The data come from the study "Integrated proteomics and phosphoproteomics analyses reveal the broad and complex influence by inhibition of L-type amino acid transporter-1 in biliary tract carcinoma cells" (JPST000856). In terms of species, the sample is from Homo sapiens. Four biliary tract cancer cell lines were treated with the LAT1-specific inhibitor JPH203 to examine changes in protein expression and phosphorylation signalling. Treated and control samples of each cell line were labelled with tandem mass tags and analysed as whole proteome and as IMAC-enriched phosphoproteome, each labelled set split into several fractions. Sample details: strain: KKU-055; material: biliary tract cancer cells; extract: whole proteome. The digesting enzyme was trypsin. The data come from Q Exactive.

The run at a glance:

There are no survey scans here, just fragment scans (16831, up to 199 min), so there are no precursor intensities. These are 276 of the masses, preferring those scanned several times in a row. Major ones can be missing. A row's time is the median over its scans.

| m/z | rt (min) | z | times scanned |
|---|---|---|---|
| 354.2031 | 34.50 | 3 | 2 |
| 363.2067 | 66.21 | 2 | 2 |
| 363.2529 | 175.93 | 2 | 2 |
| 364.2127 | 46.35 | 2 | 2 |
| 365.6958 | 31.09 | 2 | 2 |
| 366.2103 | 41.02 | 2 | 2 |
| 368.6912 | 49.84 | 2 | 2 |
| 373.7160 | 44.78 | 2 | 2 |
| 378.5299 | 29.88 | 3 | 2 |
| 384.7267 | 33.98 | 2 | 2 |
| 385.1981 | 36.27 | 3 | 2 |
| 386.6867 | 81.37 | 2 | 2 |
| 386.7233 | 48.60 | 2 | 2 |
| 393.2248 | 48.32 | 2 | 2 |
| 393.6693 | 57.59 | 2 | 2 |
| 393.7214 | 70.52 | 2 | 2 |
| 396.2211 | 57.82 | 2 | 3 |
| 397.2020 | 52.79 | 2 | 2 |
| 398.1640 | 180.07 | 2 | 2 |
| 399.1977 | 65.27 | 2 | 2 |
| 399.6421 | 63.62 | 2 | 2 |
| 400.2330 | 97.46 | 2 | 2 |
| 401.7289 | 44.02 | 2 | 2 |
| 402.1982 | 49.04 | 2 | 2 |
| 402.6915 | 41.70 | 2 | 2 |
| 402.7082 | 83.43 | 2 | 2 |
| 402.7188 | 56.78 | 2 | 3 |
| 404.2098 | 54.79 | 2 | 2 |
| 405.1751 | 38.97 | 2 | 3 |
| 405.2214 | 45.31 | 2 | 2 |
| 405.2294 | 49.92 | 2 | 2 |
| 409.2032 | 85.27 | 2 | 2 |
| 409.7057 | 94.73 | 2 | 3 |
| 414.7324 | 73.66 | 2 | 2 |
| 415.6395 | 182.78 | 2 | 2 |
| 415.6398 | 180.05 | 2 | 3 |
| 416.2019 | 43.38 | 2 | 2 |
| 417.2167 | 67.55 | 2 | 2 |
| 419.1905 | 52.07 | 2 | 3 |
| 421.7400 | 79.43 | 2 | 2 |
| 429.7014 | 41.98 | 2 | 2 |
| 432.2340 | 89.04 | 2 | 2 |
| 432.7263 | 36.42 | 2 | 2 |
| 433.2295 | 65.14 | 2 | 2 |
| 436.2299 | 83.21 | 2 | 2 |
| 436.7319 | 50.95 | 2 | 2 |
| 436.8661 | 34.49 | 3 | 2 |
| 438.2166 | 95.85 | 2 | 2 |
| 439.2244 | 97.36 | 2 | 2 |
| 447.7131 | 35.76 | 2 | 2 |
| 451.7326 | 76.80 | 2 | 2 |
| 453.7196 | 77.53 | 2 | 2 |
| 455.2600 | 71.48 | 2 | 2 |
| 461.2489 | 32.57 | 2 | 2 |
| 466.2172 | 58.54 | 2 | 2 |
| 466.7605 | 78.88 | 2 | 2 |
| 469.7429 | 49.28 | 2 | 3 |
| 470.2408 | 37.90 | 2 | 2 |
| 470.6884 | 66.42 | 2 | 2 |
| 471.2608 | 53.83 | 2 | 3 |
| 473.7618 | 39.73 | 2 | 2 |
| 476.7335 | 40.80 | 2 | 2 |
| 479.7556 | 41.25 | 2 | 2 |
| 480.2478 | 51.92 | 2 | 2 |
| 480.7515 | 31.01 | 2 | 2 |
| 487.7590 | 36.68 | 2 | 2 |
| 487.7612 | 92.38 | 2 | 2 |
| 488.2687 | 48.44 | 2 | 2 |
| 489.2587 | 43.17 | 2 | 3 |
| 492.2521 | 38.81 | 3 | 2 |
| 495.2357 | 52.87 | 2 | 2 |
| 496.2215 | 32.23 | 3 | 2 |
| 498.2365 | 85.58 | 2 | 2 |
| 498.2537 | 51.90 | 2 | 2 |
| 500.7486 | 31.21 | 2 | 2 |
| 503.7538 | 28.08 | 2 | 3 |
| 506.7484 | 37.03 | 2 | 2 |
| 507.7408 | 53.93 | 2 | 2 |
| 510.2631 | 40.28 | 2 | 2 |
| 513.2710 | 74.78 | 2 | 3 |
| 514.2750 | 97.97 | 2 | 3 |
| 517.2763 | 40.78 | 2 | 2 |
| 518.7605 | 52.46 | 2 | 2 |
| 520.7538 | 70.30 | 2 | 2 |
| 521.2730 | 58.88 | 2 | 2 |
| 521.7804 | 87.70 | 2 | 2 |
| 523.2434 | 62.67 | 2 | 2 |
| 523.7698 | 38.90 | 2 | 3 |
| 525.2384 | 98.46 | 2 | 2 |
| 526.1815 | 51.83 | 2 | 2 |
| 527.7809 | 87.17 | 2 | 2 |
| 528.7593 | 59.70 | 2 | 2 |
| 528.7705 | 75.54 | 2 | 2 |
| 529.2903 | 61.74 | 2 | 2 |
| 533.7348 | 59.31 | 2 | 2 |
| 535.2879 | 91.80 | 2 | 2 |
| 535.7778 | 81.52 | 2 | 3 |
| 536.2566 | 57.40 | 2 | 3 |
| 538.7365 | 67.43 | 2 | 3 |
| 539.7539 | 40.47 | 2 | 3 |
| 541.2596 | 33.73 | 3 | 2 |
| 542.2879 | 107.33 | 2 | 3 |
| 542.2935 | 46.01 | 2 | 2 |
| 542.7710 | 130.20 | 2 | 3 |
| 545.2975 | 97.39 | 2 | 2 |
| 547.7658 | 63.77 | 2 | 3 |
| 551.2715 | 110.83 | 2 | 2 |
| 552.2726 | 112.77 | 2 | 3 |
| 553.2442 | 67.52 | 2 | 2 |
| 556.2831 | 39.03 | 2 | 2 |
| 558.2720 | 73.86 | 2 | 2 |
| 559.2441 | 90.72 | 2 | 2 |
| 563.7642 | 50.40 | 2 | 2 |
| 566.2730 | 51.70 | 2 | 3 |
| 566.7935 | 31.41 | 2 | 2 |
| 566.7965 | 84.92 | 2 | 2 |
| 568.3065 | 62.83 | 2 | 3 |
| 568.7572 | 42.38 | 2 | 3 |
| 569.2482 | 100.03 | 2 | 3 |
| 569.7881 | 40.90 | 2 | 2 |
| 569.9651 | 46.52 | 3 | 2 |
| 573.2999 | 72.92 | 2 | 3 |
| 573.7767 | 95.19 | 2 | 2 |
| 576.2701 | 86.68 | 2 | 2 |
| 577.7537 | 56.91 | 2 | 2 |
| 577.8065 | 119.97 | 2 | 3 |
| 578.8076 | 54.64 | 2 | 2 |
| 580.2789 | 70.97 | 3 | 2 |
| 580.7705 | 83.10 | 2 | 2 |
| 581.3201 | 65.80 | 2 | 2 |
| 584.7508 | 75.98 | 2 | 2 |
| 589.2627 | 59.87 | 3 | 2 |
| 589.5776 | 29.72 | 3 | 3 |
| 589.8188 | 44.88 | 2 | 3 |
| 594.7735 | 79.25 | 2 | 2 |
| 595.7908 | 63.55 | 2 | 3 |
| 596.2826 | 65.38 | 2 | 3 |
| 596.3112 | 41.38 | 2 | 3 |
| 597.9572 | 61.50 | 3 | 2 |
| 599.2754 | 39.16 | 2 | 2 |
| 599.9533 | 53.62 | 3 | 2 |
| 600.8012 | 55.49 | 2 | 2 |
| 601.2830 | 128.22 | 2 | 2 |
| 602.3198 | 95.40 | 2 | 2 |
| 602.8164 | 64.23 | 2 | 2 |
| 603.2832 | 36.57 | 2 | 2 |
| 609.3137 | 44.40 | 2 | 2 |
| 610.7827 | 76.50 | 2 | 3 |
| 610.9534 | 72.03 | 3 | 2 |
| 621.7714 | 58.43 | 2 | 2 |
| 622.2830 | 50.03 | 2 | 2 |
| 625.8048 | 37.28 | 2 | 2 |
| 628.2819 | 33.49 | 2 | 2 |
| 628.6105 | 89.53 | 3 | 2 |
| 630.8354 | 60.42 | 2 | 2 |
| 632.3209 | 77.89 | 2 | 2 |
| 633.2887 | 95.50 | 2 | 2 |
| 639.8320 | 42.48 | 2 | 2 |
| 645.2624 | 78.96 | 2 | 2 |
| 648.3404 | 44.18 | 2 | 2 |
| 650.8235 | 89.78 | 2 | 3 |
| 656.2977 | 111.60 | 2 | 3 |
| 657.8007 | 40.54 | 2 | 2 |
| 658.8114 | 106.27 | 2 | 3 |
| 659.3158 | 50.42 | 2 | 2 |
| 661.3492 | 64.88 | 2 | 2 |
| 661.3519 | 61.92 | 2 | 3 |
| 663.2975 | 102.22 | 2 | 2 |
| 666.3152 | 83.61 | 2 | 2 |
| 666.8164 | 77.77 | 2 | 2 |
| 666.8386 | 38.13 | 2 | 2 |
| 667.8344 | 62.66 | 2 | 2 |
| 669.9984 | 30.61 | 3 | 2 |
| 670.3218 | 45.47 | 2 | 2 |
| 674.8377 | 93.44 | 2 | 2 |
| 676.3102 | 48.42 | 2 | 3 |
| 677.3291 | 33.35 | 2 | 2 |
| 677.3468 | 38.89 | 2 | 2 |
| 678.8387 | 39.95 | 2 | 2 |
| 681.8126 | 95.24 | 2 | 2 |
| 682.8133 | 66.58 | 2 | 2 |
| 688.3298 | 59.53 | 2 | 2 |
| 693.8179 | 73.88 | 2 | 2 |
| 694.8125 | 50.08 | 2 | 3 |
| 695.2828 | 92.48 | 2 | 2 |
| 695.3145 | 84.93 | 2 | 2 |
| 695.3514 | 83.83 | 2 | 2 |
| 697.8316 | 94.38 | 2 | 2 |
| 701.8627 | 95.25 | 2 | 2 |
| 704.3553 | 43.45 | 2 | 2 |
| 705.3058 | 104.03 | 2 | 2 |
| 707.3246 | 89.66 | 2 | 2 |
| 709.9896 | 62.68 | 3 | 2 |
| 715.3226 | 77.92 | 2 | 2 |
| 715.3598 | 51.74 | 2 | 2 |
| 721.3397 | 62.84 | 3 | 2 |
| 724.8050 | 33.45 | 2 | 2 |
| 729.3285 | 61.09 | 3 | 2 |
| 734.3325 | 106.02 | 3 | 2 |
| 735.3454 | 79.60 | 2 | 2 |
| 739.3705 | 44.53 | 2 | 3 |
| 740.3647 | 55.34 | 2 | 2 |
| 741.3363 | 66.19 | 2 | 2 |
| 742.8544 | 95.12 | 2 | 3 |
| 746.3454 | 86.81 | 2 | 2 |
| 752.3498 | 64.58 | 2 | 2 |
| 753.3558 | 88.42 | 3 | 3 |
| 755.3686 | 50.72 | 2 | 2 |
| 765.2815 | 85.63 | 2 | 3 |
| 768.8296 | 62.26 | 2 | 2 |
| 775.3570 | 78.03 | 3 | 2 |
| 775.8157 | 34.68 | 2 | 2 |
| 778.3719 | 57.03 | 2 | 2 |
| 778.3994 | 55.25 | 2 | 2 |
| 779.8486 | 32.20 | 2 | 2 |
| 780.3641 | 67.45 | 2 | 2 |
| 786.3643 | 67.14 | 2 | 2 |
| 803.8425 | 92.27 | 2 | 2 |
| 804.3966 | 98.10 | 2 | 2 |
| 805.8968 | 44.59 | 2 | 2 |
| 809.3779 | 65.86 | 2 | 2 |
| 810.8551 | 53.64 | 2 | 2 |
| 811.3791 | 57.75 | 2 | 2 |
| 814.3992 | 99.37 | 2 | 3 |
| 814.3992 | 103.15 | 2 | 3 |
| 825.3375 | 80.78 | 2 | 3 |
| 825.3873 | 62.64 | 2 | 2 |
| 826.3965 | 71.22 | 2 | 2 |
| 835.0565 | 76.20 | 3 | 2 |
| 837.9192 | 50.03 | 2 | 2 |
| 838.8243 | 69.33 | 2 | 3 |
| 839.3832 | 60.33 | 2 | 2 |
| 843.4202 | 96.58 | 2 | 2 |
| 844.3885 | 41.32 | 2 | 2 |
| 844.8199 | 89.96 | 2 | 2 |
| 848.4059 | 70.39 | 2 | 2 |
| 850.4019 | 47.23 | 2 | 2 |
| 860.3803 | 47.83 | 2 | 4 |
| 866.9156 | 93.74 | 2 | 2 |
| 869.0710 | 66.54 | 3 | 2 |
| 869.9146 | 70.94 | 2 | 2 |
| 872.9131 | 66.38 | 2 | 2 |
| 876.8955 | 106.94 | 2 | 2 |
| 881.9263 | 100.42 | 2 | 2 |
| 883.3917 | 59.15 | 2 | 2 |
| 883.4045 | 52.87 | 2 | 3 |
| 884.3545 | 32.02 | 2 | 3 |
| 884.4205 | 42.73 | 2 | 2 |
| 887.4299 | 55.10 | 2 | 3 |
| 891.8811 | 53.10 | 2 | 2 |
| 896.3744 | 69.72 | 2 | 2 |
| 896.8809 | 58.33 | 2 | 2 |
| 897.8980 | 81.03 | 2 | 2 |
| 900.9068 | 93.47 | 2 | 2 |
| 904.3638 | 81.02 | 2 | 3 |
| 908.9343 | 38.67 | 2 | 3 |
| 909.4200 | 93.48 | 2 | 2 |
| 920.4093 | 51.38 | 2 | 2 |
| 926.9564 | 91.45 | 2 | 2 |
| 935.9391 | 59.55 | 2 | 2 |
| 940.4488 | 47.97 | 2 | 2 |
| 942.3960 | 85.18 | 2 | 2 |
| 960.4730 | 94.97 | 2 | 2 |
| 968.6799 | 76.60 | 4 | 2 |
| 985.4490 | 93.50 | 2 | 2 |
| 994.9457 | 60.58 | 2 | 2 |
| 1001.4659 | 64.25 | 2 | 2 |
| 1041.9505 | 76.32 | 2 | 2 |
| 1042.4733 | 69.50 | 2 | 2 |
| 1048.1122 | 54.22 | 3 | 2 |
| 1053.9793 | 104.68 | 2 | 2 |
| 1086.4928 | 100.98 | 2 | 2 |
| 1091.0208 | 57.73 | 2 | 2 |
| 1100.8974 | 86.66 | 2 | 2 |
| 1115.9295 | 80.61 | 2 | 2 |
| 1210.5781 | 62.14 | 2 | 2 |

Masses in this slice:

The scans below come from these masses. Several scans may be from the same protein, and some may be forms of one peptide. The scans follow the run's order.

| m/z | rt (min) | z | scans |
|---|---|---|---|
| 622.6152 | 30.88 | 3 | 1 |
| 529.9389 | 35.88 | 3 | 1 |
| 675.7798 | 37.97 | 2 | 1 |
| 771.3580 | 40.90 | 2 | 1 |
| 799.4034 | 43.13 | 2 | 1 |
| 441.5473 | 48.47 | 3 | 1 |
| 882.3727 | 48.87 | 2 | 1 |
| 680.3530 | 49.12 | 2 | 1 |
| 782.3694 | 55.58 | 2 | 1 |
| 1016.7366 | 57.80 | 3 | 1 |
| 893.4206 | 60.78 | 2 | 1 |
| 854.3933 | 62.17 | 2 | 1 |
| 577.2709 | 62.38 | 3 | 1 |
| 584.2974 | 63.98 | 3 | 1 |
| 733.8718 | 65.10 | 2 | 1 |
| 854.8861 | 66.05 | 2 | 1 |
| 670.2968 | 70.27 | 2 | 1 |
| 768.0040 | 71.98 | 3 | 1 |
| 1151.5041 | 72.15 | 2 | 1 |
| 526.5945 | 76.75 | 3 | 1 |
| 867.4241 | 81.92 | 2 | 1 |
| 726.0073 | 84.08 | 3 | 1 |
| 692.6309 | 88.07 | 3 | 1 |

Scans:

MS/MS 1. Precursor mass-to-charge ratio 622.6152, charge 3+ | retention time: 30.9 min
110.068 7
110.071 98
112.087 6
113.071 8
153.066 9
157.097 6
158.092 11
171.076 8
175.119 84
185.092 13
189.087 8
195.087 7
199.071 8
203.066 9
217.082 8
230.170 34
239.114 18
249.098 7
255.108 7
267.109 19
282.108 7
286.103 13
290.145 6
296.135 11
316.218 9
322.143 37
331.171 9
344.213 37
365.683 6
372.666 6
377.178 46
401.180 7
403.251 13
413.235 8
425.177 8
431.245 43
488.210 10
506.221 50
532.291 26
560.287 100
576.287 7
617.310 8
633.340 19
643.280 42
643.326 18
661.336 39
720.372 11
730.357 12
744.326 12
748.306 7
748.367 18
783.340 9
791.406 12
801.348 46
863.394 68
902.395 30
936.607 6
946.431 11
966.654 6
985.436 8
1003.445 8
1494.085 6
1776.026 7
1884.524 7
Hits:
1. [TMT6plex]-NSETSDTTGTHESDR (0.99)
Source protein: Ubiquitin carboxyl-terminal hydrolase 1 (USP1, O94782)
Peak labels:
y1	175.119
y2	290.145
y3	377.178
y4	506.221
y5	643.280
y5^2	322.143
y6	744.326
y6^2	372.666
y7	801.348
y7^2	401.180
y8	902.395
y9	1003.445
b1	344.213
b2	431.245
b3	560.287
b4	661.336
b5	748.367
b6	863.394
y1-NH3	158.092
y4-H2O	488.210
y7-H2O	783.340
y9-H2O	985.436
b2-H2O	413.235
b4-H2O	643.326
b5-H2O	730.357
b7-H2O	946.431
a1	316.218
a2	403.251
a3	532.291
a4	633.340
a5	720.372
int. TS-H2O	171.076
int. TS	189.087
int. SE-H2O	199.071
int. SD	203.066
int. SE	217.082
int. TH	239.114
int. HE-H2O	249.098
int. HE	267.109
int. GTH	296.135
int. GTHE	425.177
imm. H	110.071
imm. R-NH3	112.087
whole tag	230.170

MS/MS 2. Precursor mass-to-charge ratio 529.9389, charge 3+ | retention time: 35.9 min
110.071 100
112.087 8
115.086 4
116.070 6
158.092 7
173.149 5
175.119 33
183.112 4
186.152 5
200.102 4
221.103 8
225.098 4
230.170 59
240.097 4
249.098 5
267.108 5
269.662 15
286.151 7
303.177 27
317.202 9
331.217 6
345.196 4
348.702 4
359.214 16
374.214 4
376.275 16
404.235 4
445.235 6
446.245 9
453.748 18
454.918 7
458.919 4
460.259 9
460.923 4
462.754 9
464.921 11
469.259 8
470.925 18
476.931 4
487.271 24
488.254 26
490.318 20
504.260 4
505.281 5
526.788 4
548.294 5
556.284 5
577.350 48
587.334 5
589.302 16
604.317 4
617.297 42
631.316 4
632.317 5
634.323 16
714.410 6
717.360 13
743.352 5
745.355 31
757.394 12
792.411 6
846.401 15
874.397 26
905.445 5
Hits:
1. [TMT6plex]-EEEQEHSNK[TMT6plex] (0.99)
Source protein: Nucleolar GTP-binding protein 2 (GNL2, Q13823)
Peak labels:
y1	376.275
y2	490.318
y3	577.350
y4	714.410
b1	359.214
b2	488.254
b3	617.297
b4	745.355
b5	874.397
y4-H2O^2	348.702
a1	331.217
a2	460.259
a3	589.302
a4	717.360
a5	846.401
int. HS	225.098
int. EH-H2O	249.098
int. EH	267.108
imm. H	110.071
whole tag	230.170

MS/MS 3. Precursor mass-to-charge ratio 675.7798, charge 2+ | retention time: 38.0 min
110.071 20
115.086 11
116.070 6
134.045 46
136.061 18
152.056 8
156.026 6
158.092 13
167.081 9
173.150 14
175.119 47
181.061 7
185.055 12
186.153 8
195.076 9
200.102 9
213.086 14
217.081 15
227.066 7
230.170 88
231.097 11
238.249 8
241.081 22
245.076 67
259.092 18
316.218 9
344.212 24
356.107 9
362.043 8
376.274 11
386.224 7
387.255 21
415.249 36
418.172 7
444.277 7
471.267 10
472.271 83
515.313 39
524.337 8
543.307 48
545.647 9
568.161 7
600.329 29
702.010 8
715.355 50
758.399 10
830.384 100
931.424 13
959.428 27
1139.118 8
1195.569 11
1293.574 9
Hits:
1. [TMT6plex]-GGAGAGDDEEED (0.99)
Source protein: Small ribosomal subunit protein uS4 (RPS9, P46781)
Peak labels:
y1	134.045
b2	344.212
b3	415.249
b4	472.271
b5	543.307
b6	600.329
b7	715.355
b8	830.384
b9	959.428
y2-H2O	245.076
a2	316.218
a3	387.255
a4	444.277
a5	515.313
a9	931.424
int. AGA	200.102
int. EE-CO	231.097
int. EE-H2O	241.081
int. EE	259.092
whole tag	230.170

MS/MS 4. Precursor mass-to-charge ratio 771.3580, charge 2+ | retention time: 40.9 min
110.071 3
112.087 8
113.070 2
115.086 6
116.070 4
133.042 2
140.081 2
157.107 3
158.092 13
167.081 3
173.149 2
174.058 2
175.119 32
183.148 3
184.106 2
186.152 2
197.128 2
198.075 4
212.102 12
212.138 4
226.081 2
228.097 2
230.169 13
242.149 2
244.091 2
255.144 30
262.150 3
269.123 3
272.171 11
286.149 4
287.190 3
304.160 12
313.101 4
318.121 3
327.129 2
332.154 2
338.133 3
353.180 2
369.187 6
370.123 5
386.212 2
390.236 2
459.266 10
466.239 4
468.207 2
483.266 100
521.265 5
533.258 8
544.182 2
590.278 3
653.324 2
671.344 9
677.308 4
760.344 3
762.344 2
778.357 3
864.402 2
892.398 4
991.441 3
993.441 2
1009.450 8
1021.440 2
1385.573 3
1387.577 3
Hits:
1. [TMT6plex]-GMDGSTNETASSR (0.99)
Source protein: RRP15-like protein (RRP15, Q9Y3B9)
Peak labels:
y1	175.119
y2	262.150
y5	521.265
y10	1009.450
b1	287.190
b3	533.258
b4	590.278
b5	677.308
b6	778.357
b7	892.398
b8	1021.440
y1-H2O	157.107
y1-NH3	158.092
y3-NH3	332.154
y9-NH3^2	468.207
y10-H2O	991.441
b6-H2O	760.344
a2	390.236
a7	864.402
a8	993.441
parent-H2O^2	762.344
imm. R-NH3	112.087
whole tag	230.169

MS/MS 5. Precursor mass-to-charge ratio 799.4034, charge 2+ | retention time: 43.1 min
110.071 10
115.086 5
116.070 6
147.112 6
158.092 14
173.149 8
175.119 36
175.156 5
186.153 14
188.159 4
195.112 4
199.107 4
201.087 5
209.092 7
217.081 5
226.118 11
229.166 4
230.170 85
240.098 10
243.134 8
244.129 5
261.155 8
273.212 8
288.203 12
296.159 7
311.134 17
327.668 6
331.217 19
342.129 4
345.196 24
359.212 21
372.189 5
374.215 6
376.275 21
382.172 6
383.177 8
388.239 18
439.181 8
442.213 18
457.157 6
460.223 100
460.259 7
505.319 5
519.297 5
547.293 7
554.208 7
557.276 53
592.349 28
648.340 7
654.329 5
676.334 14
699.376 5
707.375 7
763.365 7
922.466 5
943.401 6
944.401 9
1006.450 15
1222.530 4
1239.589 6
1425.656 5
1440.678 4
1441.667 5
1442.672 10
Hits:
1. [TMT6plex]-ETSESQDSEK[TMT6plex] (0.99)
Source protein: Small ribosomal subunit protein mS31 (MRPS31, Q92665)
Peak labels:
y1	376.275
y2	505.319
y3	592.349
y4	707.375
y6	922.466
y9	1239.589
b1	359.212
b2	460.259
b3	547.293
b4	676.334
b5	763.365
b7	1006.450
b9	1222.530
a1	331.217
a3	519.297
a4	648.340
whole tag	230.170

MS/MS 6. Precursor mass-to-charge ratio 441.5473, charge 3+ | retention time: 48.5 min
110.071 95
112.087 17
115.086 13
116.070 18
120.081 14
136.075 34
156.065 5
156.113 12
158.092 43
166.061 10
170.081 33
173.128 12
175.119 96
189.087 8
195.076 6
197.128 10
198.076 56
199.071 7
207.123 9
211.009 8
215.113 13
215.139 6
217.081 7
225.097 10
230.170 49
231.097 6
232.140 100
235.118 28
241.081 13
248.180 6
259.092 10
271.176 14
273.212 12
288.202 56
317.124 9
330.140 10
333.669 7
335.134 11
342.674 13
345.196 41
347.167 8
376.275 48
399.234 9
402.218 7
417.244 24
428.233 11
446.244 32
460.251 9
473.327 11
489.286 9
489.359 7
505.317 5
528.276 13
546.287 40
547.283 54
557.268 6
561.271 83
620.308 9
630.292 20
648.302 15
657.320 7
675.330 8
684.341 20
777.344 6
Hits:
1. [TMT6plex]-DTDSEEEIR (0.99)
Source protein: Calmodulin-1 (CALM1, P0DP23)
Peak labels:
y1	175.119
y2	288.202
y3	417.244
y4	546.287
y5	675.330
b1	345.196
b2	446.244
b3	561.271
b4	648.302
b5	777.344
y1-NH3	158.092
y2-NH3	271.176
y3-H2O	399.234
y4-H2O	528.276
y5-H2O	657.320
b2-H2O	428.233
b4-H2O	630.292
a4	620.308
imm. R-NH3	112.087
whole tag	230.170

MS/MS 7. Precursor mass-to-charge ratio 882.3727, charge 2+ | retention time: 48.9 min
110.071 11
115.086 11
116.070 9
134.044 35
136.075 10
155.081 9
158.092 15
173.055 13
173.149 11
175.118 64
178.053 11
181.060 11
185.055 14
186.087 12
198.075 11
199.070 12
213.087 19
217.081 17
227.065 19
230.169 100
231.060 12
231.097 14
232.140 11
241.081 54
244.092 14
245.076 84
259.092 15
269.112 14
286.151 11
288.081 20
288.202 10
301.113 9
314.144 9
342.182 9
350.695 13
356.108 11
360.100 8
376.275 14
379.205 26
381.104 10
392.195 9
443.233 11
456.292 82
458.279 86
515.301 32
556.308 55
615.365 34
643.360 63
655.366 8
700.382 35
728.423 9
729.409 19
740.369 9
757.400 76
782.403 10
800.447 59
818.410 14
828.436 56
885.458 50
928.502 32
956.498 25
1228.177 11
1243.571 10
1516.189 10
Against scan 3, the neutral mass is about 413.19 Da heavier. The peaks in common include scan 3's y1. Moved by the same mass: that scan's b2 to 757.400 (b5 here), b3 to 828.436 (b6 here), b4 to 885.458 (b7 here), b5 to 956.498 (b8 here), b8 to 1243.571 (b11 here).
Hits:
1. [TMT6plex]-K[Succinyl]GQGGAGAGDDEEED (0.90)
Source protein: Small ribosomal subunit protein uS4 (RPS9, P46781)
Peak labels:
y1	134.044
b1	458.279
b2	515.301
b3	643.360
b4	700.382
b5	757.400
b6	828.436
b7	885.458
b7^2	443.233
b8	956.498
b11	1243.571
y2-H2O	245.076
b5-NH3	740.369
a3	615.365
a5	729.409
a6	800.447
a8	928.502
int. GGA	186.087
int. AGD	244.092
int. GDD	288.081
int. GAGD	301.113
int. QGGA	314.144
int. DDE	360.100
whole tag	230.169

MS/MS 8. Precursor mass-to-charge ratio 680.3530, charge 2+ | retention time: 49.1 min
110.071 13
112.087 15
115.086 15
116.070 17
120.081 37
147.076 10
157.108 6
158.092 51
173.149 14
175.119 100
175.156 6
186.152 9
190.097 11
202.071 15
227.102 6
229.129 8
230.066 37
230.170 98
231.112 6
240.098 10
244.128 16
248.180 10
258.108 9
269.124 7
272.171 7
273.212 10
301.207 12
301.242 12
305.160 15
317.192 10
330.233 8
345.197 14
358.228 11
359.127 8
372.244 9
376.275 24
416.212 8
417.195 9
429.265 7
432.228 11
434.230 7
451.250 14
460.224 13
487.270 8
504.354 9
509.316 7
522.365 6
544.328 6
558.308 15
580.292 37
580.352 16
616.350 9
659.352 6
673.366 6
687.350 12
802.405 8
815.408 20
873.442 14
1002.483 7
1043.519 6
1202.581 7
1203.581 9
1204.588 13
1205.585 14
Hits:
1. [TMT6plex]-QAEEQVEAAR (0.70)
Source protein: Helicase SRCAP (SRCAP, Q6ZRS2), if the peptide is right
Peak labels:
y1	175.119
y3	317.192
y6	673.366
y7	802.405
y9	1002.483
b1	358.228
b2	429.265
b3	558.308
b4	687.350
b5	815.408
b7	1043.519
y1-H2O	157.108
y1-NH3	158.092
y2-NH3	229.129
a1	330.233
a4	659.352
imm. R-NH3	112.087
whole tag	230.170

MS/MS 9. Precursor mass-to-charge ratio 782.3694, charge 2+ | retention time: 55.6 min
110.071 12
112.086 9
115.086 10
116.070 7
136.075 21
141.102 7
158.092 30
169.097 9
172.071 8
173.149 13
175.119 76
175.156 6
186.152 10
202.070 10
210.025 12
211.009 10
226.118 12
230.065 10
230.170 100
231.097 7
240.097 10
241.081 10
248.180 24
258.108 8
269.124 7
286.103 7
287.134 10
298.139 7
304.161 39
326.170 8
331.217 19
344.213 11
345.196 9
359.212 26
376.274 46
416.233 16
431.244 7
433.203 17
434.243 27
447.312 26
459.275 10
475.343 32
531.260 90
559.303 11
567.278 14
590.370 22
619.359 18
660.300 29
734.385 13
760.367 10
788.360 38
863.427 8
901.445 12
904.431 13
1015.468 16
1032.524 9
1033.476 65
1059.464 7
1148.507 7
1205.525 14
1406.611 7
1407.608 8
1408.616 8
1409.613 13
Hits:
1. [TMT6plex]-EGN[Deamidated]EQLTEEER (0.99)
Source protein: ATPase family gene 2 protein homolog A (AFG2A, Q8NB90)
Peak labels:
y1	175.119
y2	304.161
y3	433.203
y7	904.431
y8	1033.476
y9	1148.507
y10	1205.525
b1	359.212
b2	416.233
b3	531.260
b4	660.300
b5	788.360
b6	901.445
y1-NH3	158.092
y2-NH3	287.134
y8-H2O	1015.468
a1	331.217
a5	760.367
int. TE	231.097
int. EQ-H2O	240.097
int. EQ	258.108
imm. R-NH3	112.086
whole tag	230.170

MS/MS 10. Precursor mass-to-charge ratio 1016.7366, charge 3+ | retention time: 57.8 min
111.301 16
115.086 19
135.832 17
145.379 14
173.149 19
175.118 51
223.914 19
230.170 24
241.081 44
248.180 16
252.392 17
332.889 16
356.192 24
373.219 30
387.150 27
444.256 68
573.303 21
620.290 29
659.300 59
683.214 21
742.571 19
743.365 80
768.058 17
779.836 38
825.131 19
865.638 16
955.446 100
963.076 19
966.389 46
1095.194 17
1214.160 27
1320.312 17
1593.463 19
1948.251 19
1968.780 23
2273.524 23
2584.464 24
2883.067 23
Hits:
1. [TMT6plex]-TC[Carbamidomethyl]EERPAEDGS[Phospho]DEEDPDSM[Oxidation]EAPTR (0.90)
Source protein: WD repeat-containing protein 55 (WDR55, Q9H6Y2)
Peak labels:
y1	175.118
y3	373.219
y4	444.256
y5	573.303
b3	620.290
b9^2	659.300
y3-NH3	356.192
y7-CH4SO	743.365
y9-CH4SO	955.446
b12-H3PO4^2	779.836
b15-H3PO4^2	966.389
whole tag	230.170

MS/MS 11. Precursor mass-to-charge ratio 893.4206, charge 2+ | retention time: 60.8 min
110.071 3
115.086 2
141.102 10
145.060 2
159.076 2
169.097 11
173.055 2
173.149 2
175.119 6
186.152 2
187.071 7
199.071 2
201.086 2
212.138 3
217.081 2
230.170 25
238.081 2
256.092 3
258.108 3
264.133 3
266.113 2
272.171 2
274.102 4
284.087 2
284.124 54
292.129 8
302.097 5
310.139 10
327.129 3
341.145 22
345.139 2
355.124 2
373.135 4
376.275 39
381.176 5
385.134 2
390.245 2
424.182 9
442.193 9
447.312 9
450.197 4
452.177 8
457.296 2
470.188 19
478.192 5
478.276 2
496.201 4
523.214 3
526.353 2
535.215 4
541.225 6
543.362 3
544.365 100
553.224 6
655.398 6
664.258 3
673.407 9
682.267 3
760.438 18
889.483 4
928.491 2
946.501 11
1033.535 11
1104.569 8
Hits:
1. [TMT6plex]-ADGEAS[Phospho]GESEPAK[TMT6plex] (0.99)
Source protein: Solute carrier family 12 member 2 (SLC12A2, P55011)
Peak labels:
y1	376.275
y2	447.312
y3	544.365
y4	673.407
y5	760.438
y6	889.483
y7	946.501
y3-H2O	526.353
y4-H2O	655.398
y7-H2O	928.491
int. GES-H2O	256.092
int. GEA	258.108
int. GES	274.102
int. DGE-H2O	284.087
int. DGE	302.097
int. DGEA	373.135
whole tag	230.170

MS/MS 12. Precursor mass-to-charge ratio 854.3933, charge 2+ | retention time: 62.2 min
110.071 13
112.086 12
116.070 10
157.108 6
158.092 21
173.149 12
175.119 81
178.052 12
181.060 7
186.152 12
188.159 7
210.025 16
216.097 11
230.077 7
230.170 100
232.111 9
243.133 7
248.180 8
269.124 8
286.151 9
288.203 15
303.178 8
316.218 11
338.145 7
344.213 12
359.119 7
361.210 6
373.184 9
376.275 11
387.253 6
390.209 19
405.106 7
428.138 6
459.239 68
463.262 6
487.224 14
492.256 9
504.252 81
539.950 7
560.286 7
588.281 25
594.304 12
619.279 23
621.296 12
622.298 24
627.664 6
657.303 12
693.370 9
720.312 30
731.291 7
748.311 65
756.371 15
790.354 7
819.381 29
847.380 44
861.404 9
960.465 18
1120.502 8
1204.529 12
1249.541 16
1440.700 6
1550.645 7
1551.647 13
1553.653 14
Hits:
1. [TMT6plex]-NDEC[Carbamidomethyl]VLEDNSQR (0.99)
Source protein: Microtubule-actin cross-linking factor 1, isoforms 1/2/3/4/5 (MACF1, Q9UPN3)
Peak labels:
y1	175.119
y2	303.178
y3	390.209
y4	504.252
y5	619.279
y7	861.404
y9	1120.502
y10	1249.541
b1	344.213
b2	459.239
b3	588.281
b4	748.311
b5	847.380
b6	960.465
b8	1204.529
y1-H2O	157.108
y1-NH3	158.092
y2-NH3	286.151
y3-NH3	373.184
y4-NH3	487.224
b4-NH3	731.291
a1	316.218
a3	560.286
a4	720.312
a5	819.381
int. SQ	216.097
int. DN	230.077
int. LE	243.133
int. EDN	359.119
int. DEC[Carbamidomethyl]	405.106
imm. R-NH3	112.086
whole tag	230.170

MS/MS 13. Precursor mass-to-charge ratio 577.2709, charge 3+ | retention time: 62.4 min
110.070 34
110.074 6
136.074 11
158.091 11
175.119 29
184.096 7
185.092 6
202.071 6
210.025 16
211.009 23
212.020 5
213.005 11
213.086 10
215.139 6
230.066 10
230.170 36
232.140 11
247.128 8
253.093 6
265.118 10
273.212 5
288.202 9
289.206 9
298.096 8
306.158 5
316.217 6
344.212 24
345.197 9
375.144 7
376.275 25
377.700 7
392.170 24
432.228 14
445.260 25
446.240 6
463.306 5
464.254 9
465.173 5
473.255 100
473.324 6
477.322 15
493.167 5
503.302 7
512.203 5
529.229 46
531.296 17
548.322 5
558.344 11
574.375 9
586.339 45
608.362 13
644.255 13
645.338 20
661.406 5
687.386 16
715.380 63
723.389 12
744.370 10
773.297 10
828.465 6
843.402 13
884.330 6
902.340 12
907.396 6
Hits:
1. [TMT6plex]-NEIEIEEDHC[Carbamidomethyl]GR (0.99)
Source protein: Kinesin-like protein KIF23 (KIF23, Q02241)
Peak labels:
y1	175.119
y2	232.140
y3	392.170
y4	529.229
y4^2	265.118
y5	644.255
y6	773.297
y7	902.340
b1	344.212
b2	473.255
b3	586.339
b4	715.380
b5	828.465
y1-NH3	158.091
y3-NH3	375.144
y4-NH3	512.203
y7-H2O	884.330
a1	316.217
a2	445.260
a3	558.344
a4	687.386
int. DH	253.093
int. HC[Carbamidomethyl]	298.096
imm. H	110.070
whole tag	230.170

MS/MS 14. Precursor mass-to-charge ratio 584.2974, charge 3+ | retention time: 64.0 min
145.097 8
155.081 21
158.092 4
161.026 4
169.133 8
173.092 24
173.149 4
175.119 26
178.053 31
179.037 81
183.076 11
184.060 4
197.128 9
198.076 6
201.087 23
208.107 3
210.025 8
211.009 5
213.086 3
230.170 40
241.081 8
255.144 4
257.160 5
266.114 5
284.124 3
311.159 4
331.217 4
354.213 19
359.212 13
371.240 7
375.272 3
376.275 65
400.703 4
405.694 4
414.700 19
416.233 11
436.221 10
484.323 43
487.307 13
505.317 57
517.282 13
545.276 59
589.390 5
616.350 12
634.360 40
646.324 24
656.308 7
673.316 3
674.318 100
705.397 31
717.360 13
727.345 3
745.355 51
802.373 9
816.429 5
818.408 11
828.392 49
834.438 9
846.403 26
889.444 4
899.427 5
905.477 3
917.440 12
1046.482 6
Hits:
1. [TMT6plex]-EGEEATAEAEEK[TMT6plex] (0.99)
Source protein: Protein flightless-1 homolog (FLII, Q13045)
Peak labels:
y1	376.275
y2	505.317
y3	634.360
y4	705.397
y5	834.438
y6	905.477
b1	359.212
b2	416.233
b3	545.276
b4	674.318
b5	745.355
b6	846.403
b7	917.440
b8	1046.482
y2-H2O	487.307
y3-H2O	616.350
y5-H2O	816.429
b4-H2O	656.308
b5-H2O	727.345
b6-H2O	828.392
b7-H2O	899.427
a1	331.217
a3	517.282
a4	646.324
a5	717.360
a6	818.408
a7	889.444
int. AT-CO	145.097
int. AT-H2O	155.081
int. AT	173.092
int. EA-H2O	183.076
int. EA	201.087
whole tag	230.170

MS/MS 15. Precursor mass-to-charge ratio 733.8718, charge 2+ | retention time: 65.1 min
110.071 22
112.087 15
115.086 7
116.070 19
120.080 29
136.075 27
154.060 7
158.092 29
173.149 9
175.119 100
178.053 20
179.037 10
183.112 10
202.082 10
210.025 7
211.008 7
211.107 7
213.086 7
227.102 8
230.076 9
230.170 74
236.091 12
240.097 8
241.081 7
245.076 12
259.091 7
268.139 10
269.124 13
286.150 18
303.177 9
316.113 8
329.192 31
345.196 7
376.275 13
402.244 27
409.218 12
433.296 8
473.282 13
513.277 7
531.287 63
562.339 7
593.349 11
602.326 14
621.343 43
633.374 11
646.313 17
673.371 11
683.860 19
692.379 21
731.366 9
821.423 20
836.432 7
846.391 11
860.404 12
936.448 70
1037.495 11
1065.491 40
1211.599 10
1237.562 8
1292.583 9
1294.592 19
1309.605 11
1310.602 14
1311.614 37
Hits:
1. [TMT6plex]-YK[Succinyl]AEDEVQR (0.90)
Source protein: Heat shock 70 kDa protein 1A (HSPA1A, P0DMV8) (or a close relative)
Peak labels:
y1	175.119
y2	303.177
y3	402.244
y4	531.287
y5	646.313
y7	846.391
b2	621.343
b3	692.379
b4	821.423
b5	936.448
b6	1065.491
y1-NH3	158.092
y2-NH3	286.150
y4-H2O	513.277
a2	593.349
a6	1037.495
int. ED	245.076
int. AED	316.113
imm. R-NH3	112.087
imm. Y	136.075
whole tag	230.170

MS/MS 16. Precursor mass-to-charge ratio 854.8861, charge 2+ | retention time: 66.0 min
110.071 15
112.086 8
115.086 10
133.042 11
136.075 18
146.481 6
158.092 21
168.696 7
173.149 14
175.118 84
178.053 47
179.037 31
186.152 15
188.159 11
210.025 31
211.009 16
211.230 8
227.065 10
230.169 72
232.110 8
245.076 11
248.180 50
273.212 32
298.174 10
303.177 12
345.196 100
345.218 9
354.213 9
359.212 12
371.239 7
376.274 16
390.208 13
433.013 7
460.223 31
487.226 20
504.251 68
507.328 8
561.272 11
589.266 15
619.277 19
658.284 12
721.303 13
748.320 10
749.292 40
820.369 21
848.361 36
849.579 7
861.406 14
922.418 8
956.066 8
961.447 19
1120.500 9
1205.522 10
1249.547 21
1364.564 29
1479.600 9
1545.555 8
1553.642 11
Compared with scan 12, the neutral mass is about 0.99 Da heavier. Shared peaks include scan 12's y1, y2, y3, y4, y5, y7, y9 and y10. Moved by the same mass: scan 12's b1 to 345.196, b2 to 460.223, b3 to 589.266, b4 to 749.292, b5 to 848.361.
Hits:
1. [TMT6plex]-N[Deamidated]DEC[Carbamidomethyl]VLEDNSQR (0.99)
Source protein: Microtubule-actin cross-linking factor 1, isoforms 1/2/3/4/5 (MACF1, Q9UPN3)
Peak labels:
y1	175.118
y2	303.177
y3	390.208
y4	504.251
y5	619.277
y6	748.320
y7	861.406
y9	1120.500
y10	1249.547
y11	1364.564
b1	345.196
b2	460.223
b3	589.266
b4	749.292
b5	848.361
b6	961.447
b8	1205.522
y1-NH3	158.092
y4-NH3	487.226
a3	561.272
a4	721.303
a5	820.369
int. DE-H2O	227.065
int. DE	245.076
imm. R-NH3	112.086
imm. C(cam)	133.042
whole tag	230.169

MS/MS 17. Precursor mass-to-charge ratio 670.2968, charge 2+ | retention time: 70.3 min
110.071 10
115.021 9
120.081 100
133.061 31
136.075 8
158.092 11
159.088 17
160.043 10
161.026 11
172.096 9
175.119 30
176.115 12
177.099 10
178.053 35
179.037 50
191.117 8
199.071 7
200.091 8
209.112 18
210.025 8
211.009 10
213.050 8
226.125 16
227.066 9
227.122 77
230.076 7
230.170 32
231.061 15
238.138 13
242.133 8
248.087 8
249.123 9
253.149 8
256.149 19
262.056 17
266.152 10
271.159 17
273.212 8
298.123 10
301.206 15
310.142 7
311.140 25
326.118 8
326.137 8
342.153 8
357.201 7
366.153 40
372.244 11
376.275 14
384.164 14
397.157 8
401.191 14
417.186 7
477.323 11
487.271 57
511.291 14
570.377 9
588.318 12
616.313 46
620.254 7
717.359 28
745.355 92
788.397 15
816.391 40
Hits:
1. [TMT6plex]-AADEEAFEDN (0.99)
Source protein: Exportin-2 (CSE1L, P55060)
Peak labels:
y1	133.061
y2	248.087
b1	301.206
b2	372.244
b3	487.271
b4	616.313
b5	745.355
b6	816.391
y2-H2O	230.076
y2-NH3	231.061
a1	273.212
a4	588.318
a5	717.359
a6	788.397
imm. F	120.081
whole tag	230.170

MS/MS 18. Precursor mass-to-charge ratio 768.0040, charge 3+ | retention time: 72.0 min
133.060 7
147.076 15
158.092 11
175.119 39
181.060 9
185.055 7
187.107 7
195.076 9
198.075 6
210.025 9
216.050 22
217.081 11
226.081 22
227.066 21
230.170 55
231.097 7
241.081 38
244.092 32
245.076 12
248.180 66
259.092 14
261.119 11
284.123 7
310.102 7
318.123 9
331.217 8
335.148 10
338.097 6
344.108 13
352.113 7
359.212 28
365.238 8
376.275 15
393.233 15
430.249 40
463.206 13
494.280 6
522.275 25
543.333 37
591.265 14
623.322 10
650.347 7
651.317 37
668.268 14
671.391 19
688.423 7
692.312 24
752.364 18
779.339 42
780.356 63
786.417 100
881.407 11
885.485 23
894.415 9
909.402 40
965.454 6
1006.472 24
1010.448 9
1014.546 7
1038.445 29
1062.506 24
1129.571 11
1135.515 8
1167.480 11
Hits:
1. [TMT6plex]-YEEEEEEEGGLSTQQC[Carbamidomethyl]R (0.99)
Source protein: Prickle-like protein 2 (PRICKLE2, Q7Z3G6)
Peak labels:
y1	175.119
y2	335.148
y3	463.206
y4	591.265
y5	692.312
y6	779.339
y9	1006.472
y10	1135.515
b1	393.233
b2	522.275
b3	651.317
b4	780.356
b5	909.402
b6	1038.445
b7	1167.480
y1-NH3	158.092
y2-NH3	318.123
a1	365.238
a2	494.280
a3	623.322
a4	752.364
a5	881.407
a6	1010.448
int. EGG-H2O	226.081
int. EGG	244.092
whole tag	230.170

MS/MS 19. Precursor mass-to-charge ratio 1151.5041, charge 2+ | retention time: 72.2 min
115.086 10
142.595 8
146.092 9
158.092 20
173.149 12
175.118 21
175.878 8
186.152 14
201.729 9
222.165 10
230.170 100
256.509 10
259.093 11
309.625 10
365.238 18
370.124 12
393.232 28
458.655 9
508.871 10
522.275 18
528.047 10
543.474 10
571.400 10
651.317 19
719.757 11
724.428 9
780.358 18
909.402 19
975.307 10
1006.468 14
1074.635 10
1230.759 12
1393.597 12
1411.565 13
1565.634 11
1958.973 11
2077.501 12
Same neutral mass as scan 18, in a different charge state and at about the same time. The peaks in common include scan 18's b1, b2, b3, b4, b5, y1 and y9.
Hits:
1. [TMT6plex]-YEEEEEEEGGLSTQQC[Carbamidomethyl]R (0.90)
Source protein: Prickle-like protein 2 (PRICKLE2, Q7Z3G6)
Peak labels:
y1	175.118
y9	1006.468
y12	1393.597
b1	393.232
b2	522.275
b3	651.317
b4	780.358
b5	909.402
y1-NH3	158.092
a1	365.238
whole tag	230.170

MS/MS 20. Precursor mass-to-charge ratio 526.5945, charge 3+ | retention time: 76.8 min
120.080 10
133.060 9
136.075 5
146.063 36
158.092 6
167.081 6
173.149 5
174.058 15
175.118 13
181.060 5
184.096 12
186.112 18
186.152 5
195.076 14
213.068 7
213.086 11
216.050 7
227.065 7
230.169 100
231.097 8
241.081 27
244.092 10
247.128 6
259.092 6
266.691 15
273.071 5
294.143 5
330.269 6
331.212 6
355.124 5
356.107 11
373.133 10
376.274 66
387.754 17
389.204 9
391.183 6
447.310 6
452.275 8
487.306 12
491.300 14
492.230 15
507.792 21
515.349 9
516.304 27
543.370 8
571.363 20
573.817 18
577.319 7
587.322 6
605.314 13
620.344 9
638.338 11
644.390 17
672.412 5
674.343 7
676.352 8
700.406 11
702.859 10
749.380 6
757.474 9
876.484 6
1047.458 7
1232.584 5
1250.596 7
Hits:
1. [Acetyl]-MEEDQELERK[TMT6plex] (0.99)
Source protein: Protein POLR1D, isoform 2 (POLR1D, P0DPB5)
Peak labels:
y1	376.274
y2^2	266.691
y3^2	331.212
y4^2	387.754
y5^2	452.275
y6^2	516.304
y7^2	573.817
y8^2	638.338
y9^2	702.859
b1	174.058
y2-NH3	515.349
y3-NH3	644.390
y4-NH3	757.474
y6-NH3^2	507.792
a1	146.063
int. EDQ-H2O	355.124
int. EDQ	373.133
whole tag	230.169

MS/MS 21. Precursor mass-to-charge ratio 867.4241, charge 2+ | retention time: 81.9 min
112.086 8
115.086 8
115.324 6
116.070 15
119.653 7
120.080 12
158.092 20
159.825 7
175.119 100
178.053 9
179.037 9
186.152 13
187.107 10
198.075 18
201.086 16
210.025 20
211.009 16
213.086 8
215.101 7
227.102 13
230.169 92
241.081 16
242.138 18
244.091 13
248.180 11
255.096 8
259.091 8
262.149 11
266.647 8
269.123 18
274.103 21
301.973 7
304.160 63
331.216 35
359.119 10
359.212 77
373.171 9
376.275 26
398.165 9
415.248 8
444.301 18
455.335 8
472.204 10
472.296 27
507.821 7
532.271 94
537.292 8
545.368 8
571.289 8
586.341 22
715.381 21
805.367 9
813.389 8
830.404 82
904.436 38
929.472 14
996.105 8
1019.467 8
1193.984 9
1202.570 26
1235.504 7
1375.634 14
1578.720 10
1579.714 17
Hits:
1. [TMT6plex]-ELNEDVSADVEER (0.99)
Source protein: Gem-associated protein 5 (GEMIN5, Q8TEQ6)
Peak labels:
y1	175.119
y2	304.160
y4	532.271
y7	805.367
y8	904.436
y9	1019.467
y12	1375.634
b1	359.212
b2	472.296
b3	586.341
b4	715.381
b5	830.404
b6	929.472
b9	1202.570
y1-NH3	158.092
b5-NH3	813.389
a1	331.216
a2	444.301
int. VS	187.107
int. DV	215.101
int. EE-H2O	241.081
int. NE	244.091
int. EE	259.091
int. SAD	274.103
int. NED	359.119
int. DVSA	373.171
int. LNED	472.204
imm. R-NH3	112.086
whole tag	230.169

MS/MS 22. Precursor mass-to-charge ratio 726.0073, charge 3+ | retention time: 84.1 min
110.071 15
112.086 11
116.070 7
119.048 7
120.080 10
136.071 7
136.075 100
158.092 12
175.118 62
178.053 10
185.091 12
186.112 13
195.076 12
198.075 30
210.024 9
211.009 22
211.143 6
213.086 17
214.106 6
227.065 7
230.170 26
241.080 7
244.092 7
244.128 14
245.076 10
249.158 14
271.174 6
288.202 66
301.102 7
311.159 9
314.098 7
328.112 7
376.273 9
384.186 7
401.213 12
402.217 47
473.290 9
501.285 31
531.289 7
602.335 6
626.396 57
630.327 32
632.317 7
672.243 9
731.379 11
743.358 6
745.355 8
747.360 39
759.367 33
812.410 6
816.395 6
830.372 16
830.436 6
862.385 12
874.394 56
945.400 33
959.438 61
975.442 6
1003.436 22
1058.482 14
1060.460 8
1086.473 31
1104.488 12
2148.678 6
Hits:
1. [TMT6plex]-GDVEEDETIPDSEQDIR (0.99)
Source protein: Transportin-1 (TNPO1, Q92973)
Peak labels:
y1	175.118
y2	288.202
y4	531.289
y6	747.360
y7	862.385
y8	959.438
b2	402.217
b3	501.285
b4	630.327
b5	759.367
b6	874.394
b7	1003.436
b8	1104.488
y1-NH3	158.092
y2-NH3	271.174
b8-H2O	1086.473
a3	473.290
a4	602.335
a5	731.379
a7	975.442
int. PD-CO	185.091
int. IP	211.143
int. PD	213.086
int. ED-H2O	227.065
int. QD	244.092
int. ED	245.076
int. PDSEQD	672.243
imm. R-NH3	112.086
whole tag	230.170

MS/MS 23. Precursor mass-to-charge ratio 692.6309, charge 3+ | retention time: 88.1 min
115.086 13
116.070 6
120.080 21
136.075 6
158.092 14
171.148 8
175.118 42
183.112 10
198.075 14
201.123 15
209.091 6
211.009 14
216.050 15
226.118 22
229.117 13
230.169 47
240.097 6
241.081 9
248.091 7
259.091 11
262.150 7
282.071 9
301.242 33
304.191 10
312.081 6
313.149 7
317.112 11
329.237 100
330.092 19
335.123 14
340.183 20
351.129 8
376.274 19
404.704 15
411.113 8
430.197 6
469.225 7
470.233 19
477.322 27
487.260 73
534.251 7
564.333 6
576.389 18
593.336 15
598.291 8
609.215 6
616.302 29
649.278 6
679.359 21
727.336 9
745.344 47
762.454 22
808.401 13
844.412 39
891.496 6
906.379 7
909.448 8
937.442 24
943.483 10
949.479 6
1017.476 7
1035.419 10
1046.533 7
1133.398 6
Hits:
1. [TMT6plex]-VPS[Phospho]S[Phospho]DEEVVEEPQSR (0.99)
Source protein: 182 kDa tankyrase-1-binding protein (TNKS1BP1, Q9C0C2)
Peak labels:
y1	175.118
y2	262.150
y4	487.260
y5	616.302
y6	745.344
y7	844.412
y8	943.483
b1	329.237
b7	1133.398
y1-NH3	158.092
y4-NH3	470.233
y5-H2O	598.291
y6-H2O	727.336
b6-H3PO4	906.379
b7-H3PO4	1035.419
a1	301.242
int. EV-CO	201.123
int. PQ	226.118
int. EV	229.117
int. EE-H2O	241.081
int. EE	259.091
int. PQS	313.149
whole tag	230.169

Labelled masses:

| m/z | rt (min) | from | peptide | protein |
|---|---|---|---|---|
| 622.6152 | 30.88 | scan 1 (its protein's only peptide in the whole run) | [TMT6plex]-NSETSDTTGTHESDR | USP1 (rests on one peptide) |
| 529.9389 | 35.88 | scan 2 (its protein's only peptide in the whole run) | [TMT6plex]-EEEQEHSNK[TMT6plex] | GNL2 (rests on one peptide) |
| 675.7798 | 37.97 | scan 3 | [TMT6plex]-GGAGAGDDEEED | RPS9 |
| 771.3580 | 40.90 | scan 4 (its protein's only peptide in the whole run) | [TMT6plex]-GMDGSTNETASSR | RRP15 (rests on one peptide) |
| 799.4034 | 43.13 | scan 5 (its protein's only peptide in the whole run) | [TMT6plex]-ETSESQDSEK[TMT6plex] | MRPS31 (rests on one peptide) |
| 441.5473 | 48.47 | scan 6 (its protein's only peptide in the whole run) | [TMT6plex]-DTDSEEEIR | CALM1 (rests on one peptide) |
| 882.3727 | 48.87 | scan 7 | [TMT6plex]-K[Succinyl]GQGGAGAGDDEEED | RPS9 |
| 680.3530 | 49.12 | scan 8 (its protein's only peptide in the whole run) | [TMT6plex]-QAEEQVEAAR (uncertain) | SRCAP, if the peptide is right (rests on one peptide) |
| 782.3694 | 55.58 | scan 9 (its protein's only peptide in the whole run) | [TMT6plex]-EGN[Deamidated]EQLTEEER | AFG2A (rests on one peptide) |
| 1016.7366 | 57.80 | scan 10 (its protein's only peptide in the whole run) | [TMT6plex]-TC[Carbamidomethyl]EERPAEDGS[Phospho]DEEDPDSM[Oxidation]EAPTR | WDR55 (rests on one peptide) |
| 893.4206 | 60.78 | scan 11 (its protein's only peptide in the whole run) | [TMT6plex]-ADGEAS[Phospho]GESEPAK[TMT6plex] | SLC12A2 (rests on one peptide) |
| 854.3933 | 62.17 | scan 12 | [TMT6plex]-NDEC[Carbamidomethyl]VLEDNSQR | MACF1 |
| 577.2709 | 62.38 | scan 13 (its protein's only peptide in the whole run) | [TMT6plex]-NEIEIEEDHC[Carbamidomethyl]GR | KIF23 (rests on one peptide) |
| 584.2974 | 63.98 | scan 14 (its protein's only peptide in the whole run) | [TMT6plex]-EGEEATAEAEEK[TMT6plex] | FLII (rests on one peptide) |
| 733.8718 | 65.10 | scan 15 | [TMT6plex]-YK[Succinyl]AEDEVQR | HSPA1A (or a close relative) |
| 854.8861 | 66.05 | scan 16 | [TMT6plex]-N[Deamidated]DEC[Carbamidomethyl]VLEDNSQR | MACF1 |
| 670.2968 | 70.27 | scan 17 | [TMT6plex]-AADEEAFEDN | CSE1L |
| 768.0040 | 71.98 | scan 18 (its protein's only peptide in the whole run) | [TMT6plex]-YEEEEEEEGGLSTQQC[Carbamidomethyl]R | PRICKLE2 (rests on one peptide) |
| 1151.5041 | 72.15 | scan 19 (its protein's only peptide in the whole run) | [TMT6plex]-YEEEEEEEGGLSTQQC[Carbamidomethyl]R | PRICKLE2 (rests on one peptide) |
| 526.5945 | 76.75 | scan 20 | [Acetyl]-MEEDQELERK[TMT6plex] | POLR1D |
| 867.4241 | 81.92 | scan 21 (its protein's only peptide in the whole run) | [TMT6plex]-ELNEDVSADVEER | GEMIN5 (rests on one peptide) |
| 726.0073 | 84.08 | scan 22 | [TMT6plex]-GDVEEDETIPDSEQDIR | TNPO1 |
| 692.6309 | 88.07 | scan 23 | [TMT6plex]-VPS[Phospho]S[Phospho]DEEVVEEPQSR | TNKS1BP1 |

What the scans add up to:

- Scans 3 and 7: 2 peptides of Small ribosomal subunit protein uS4 (RPS9, P46781). These scans cover residues 180-194 of its 194 residues.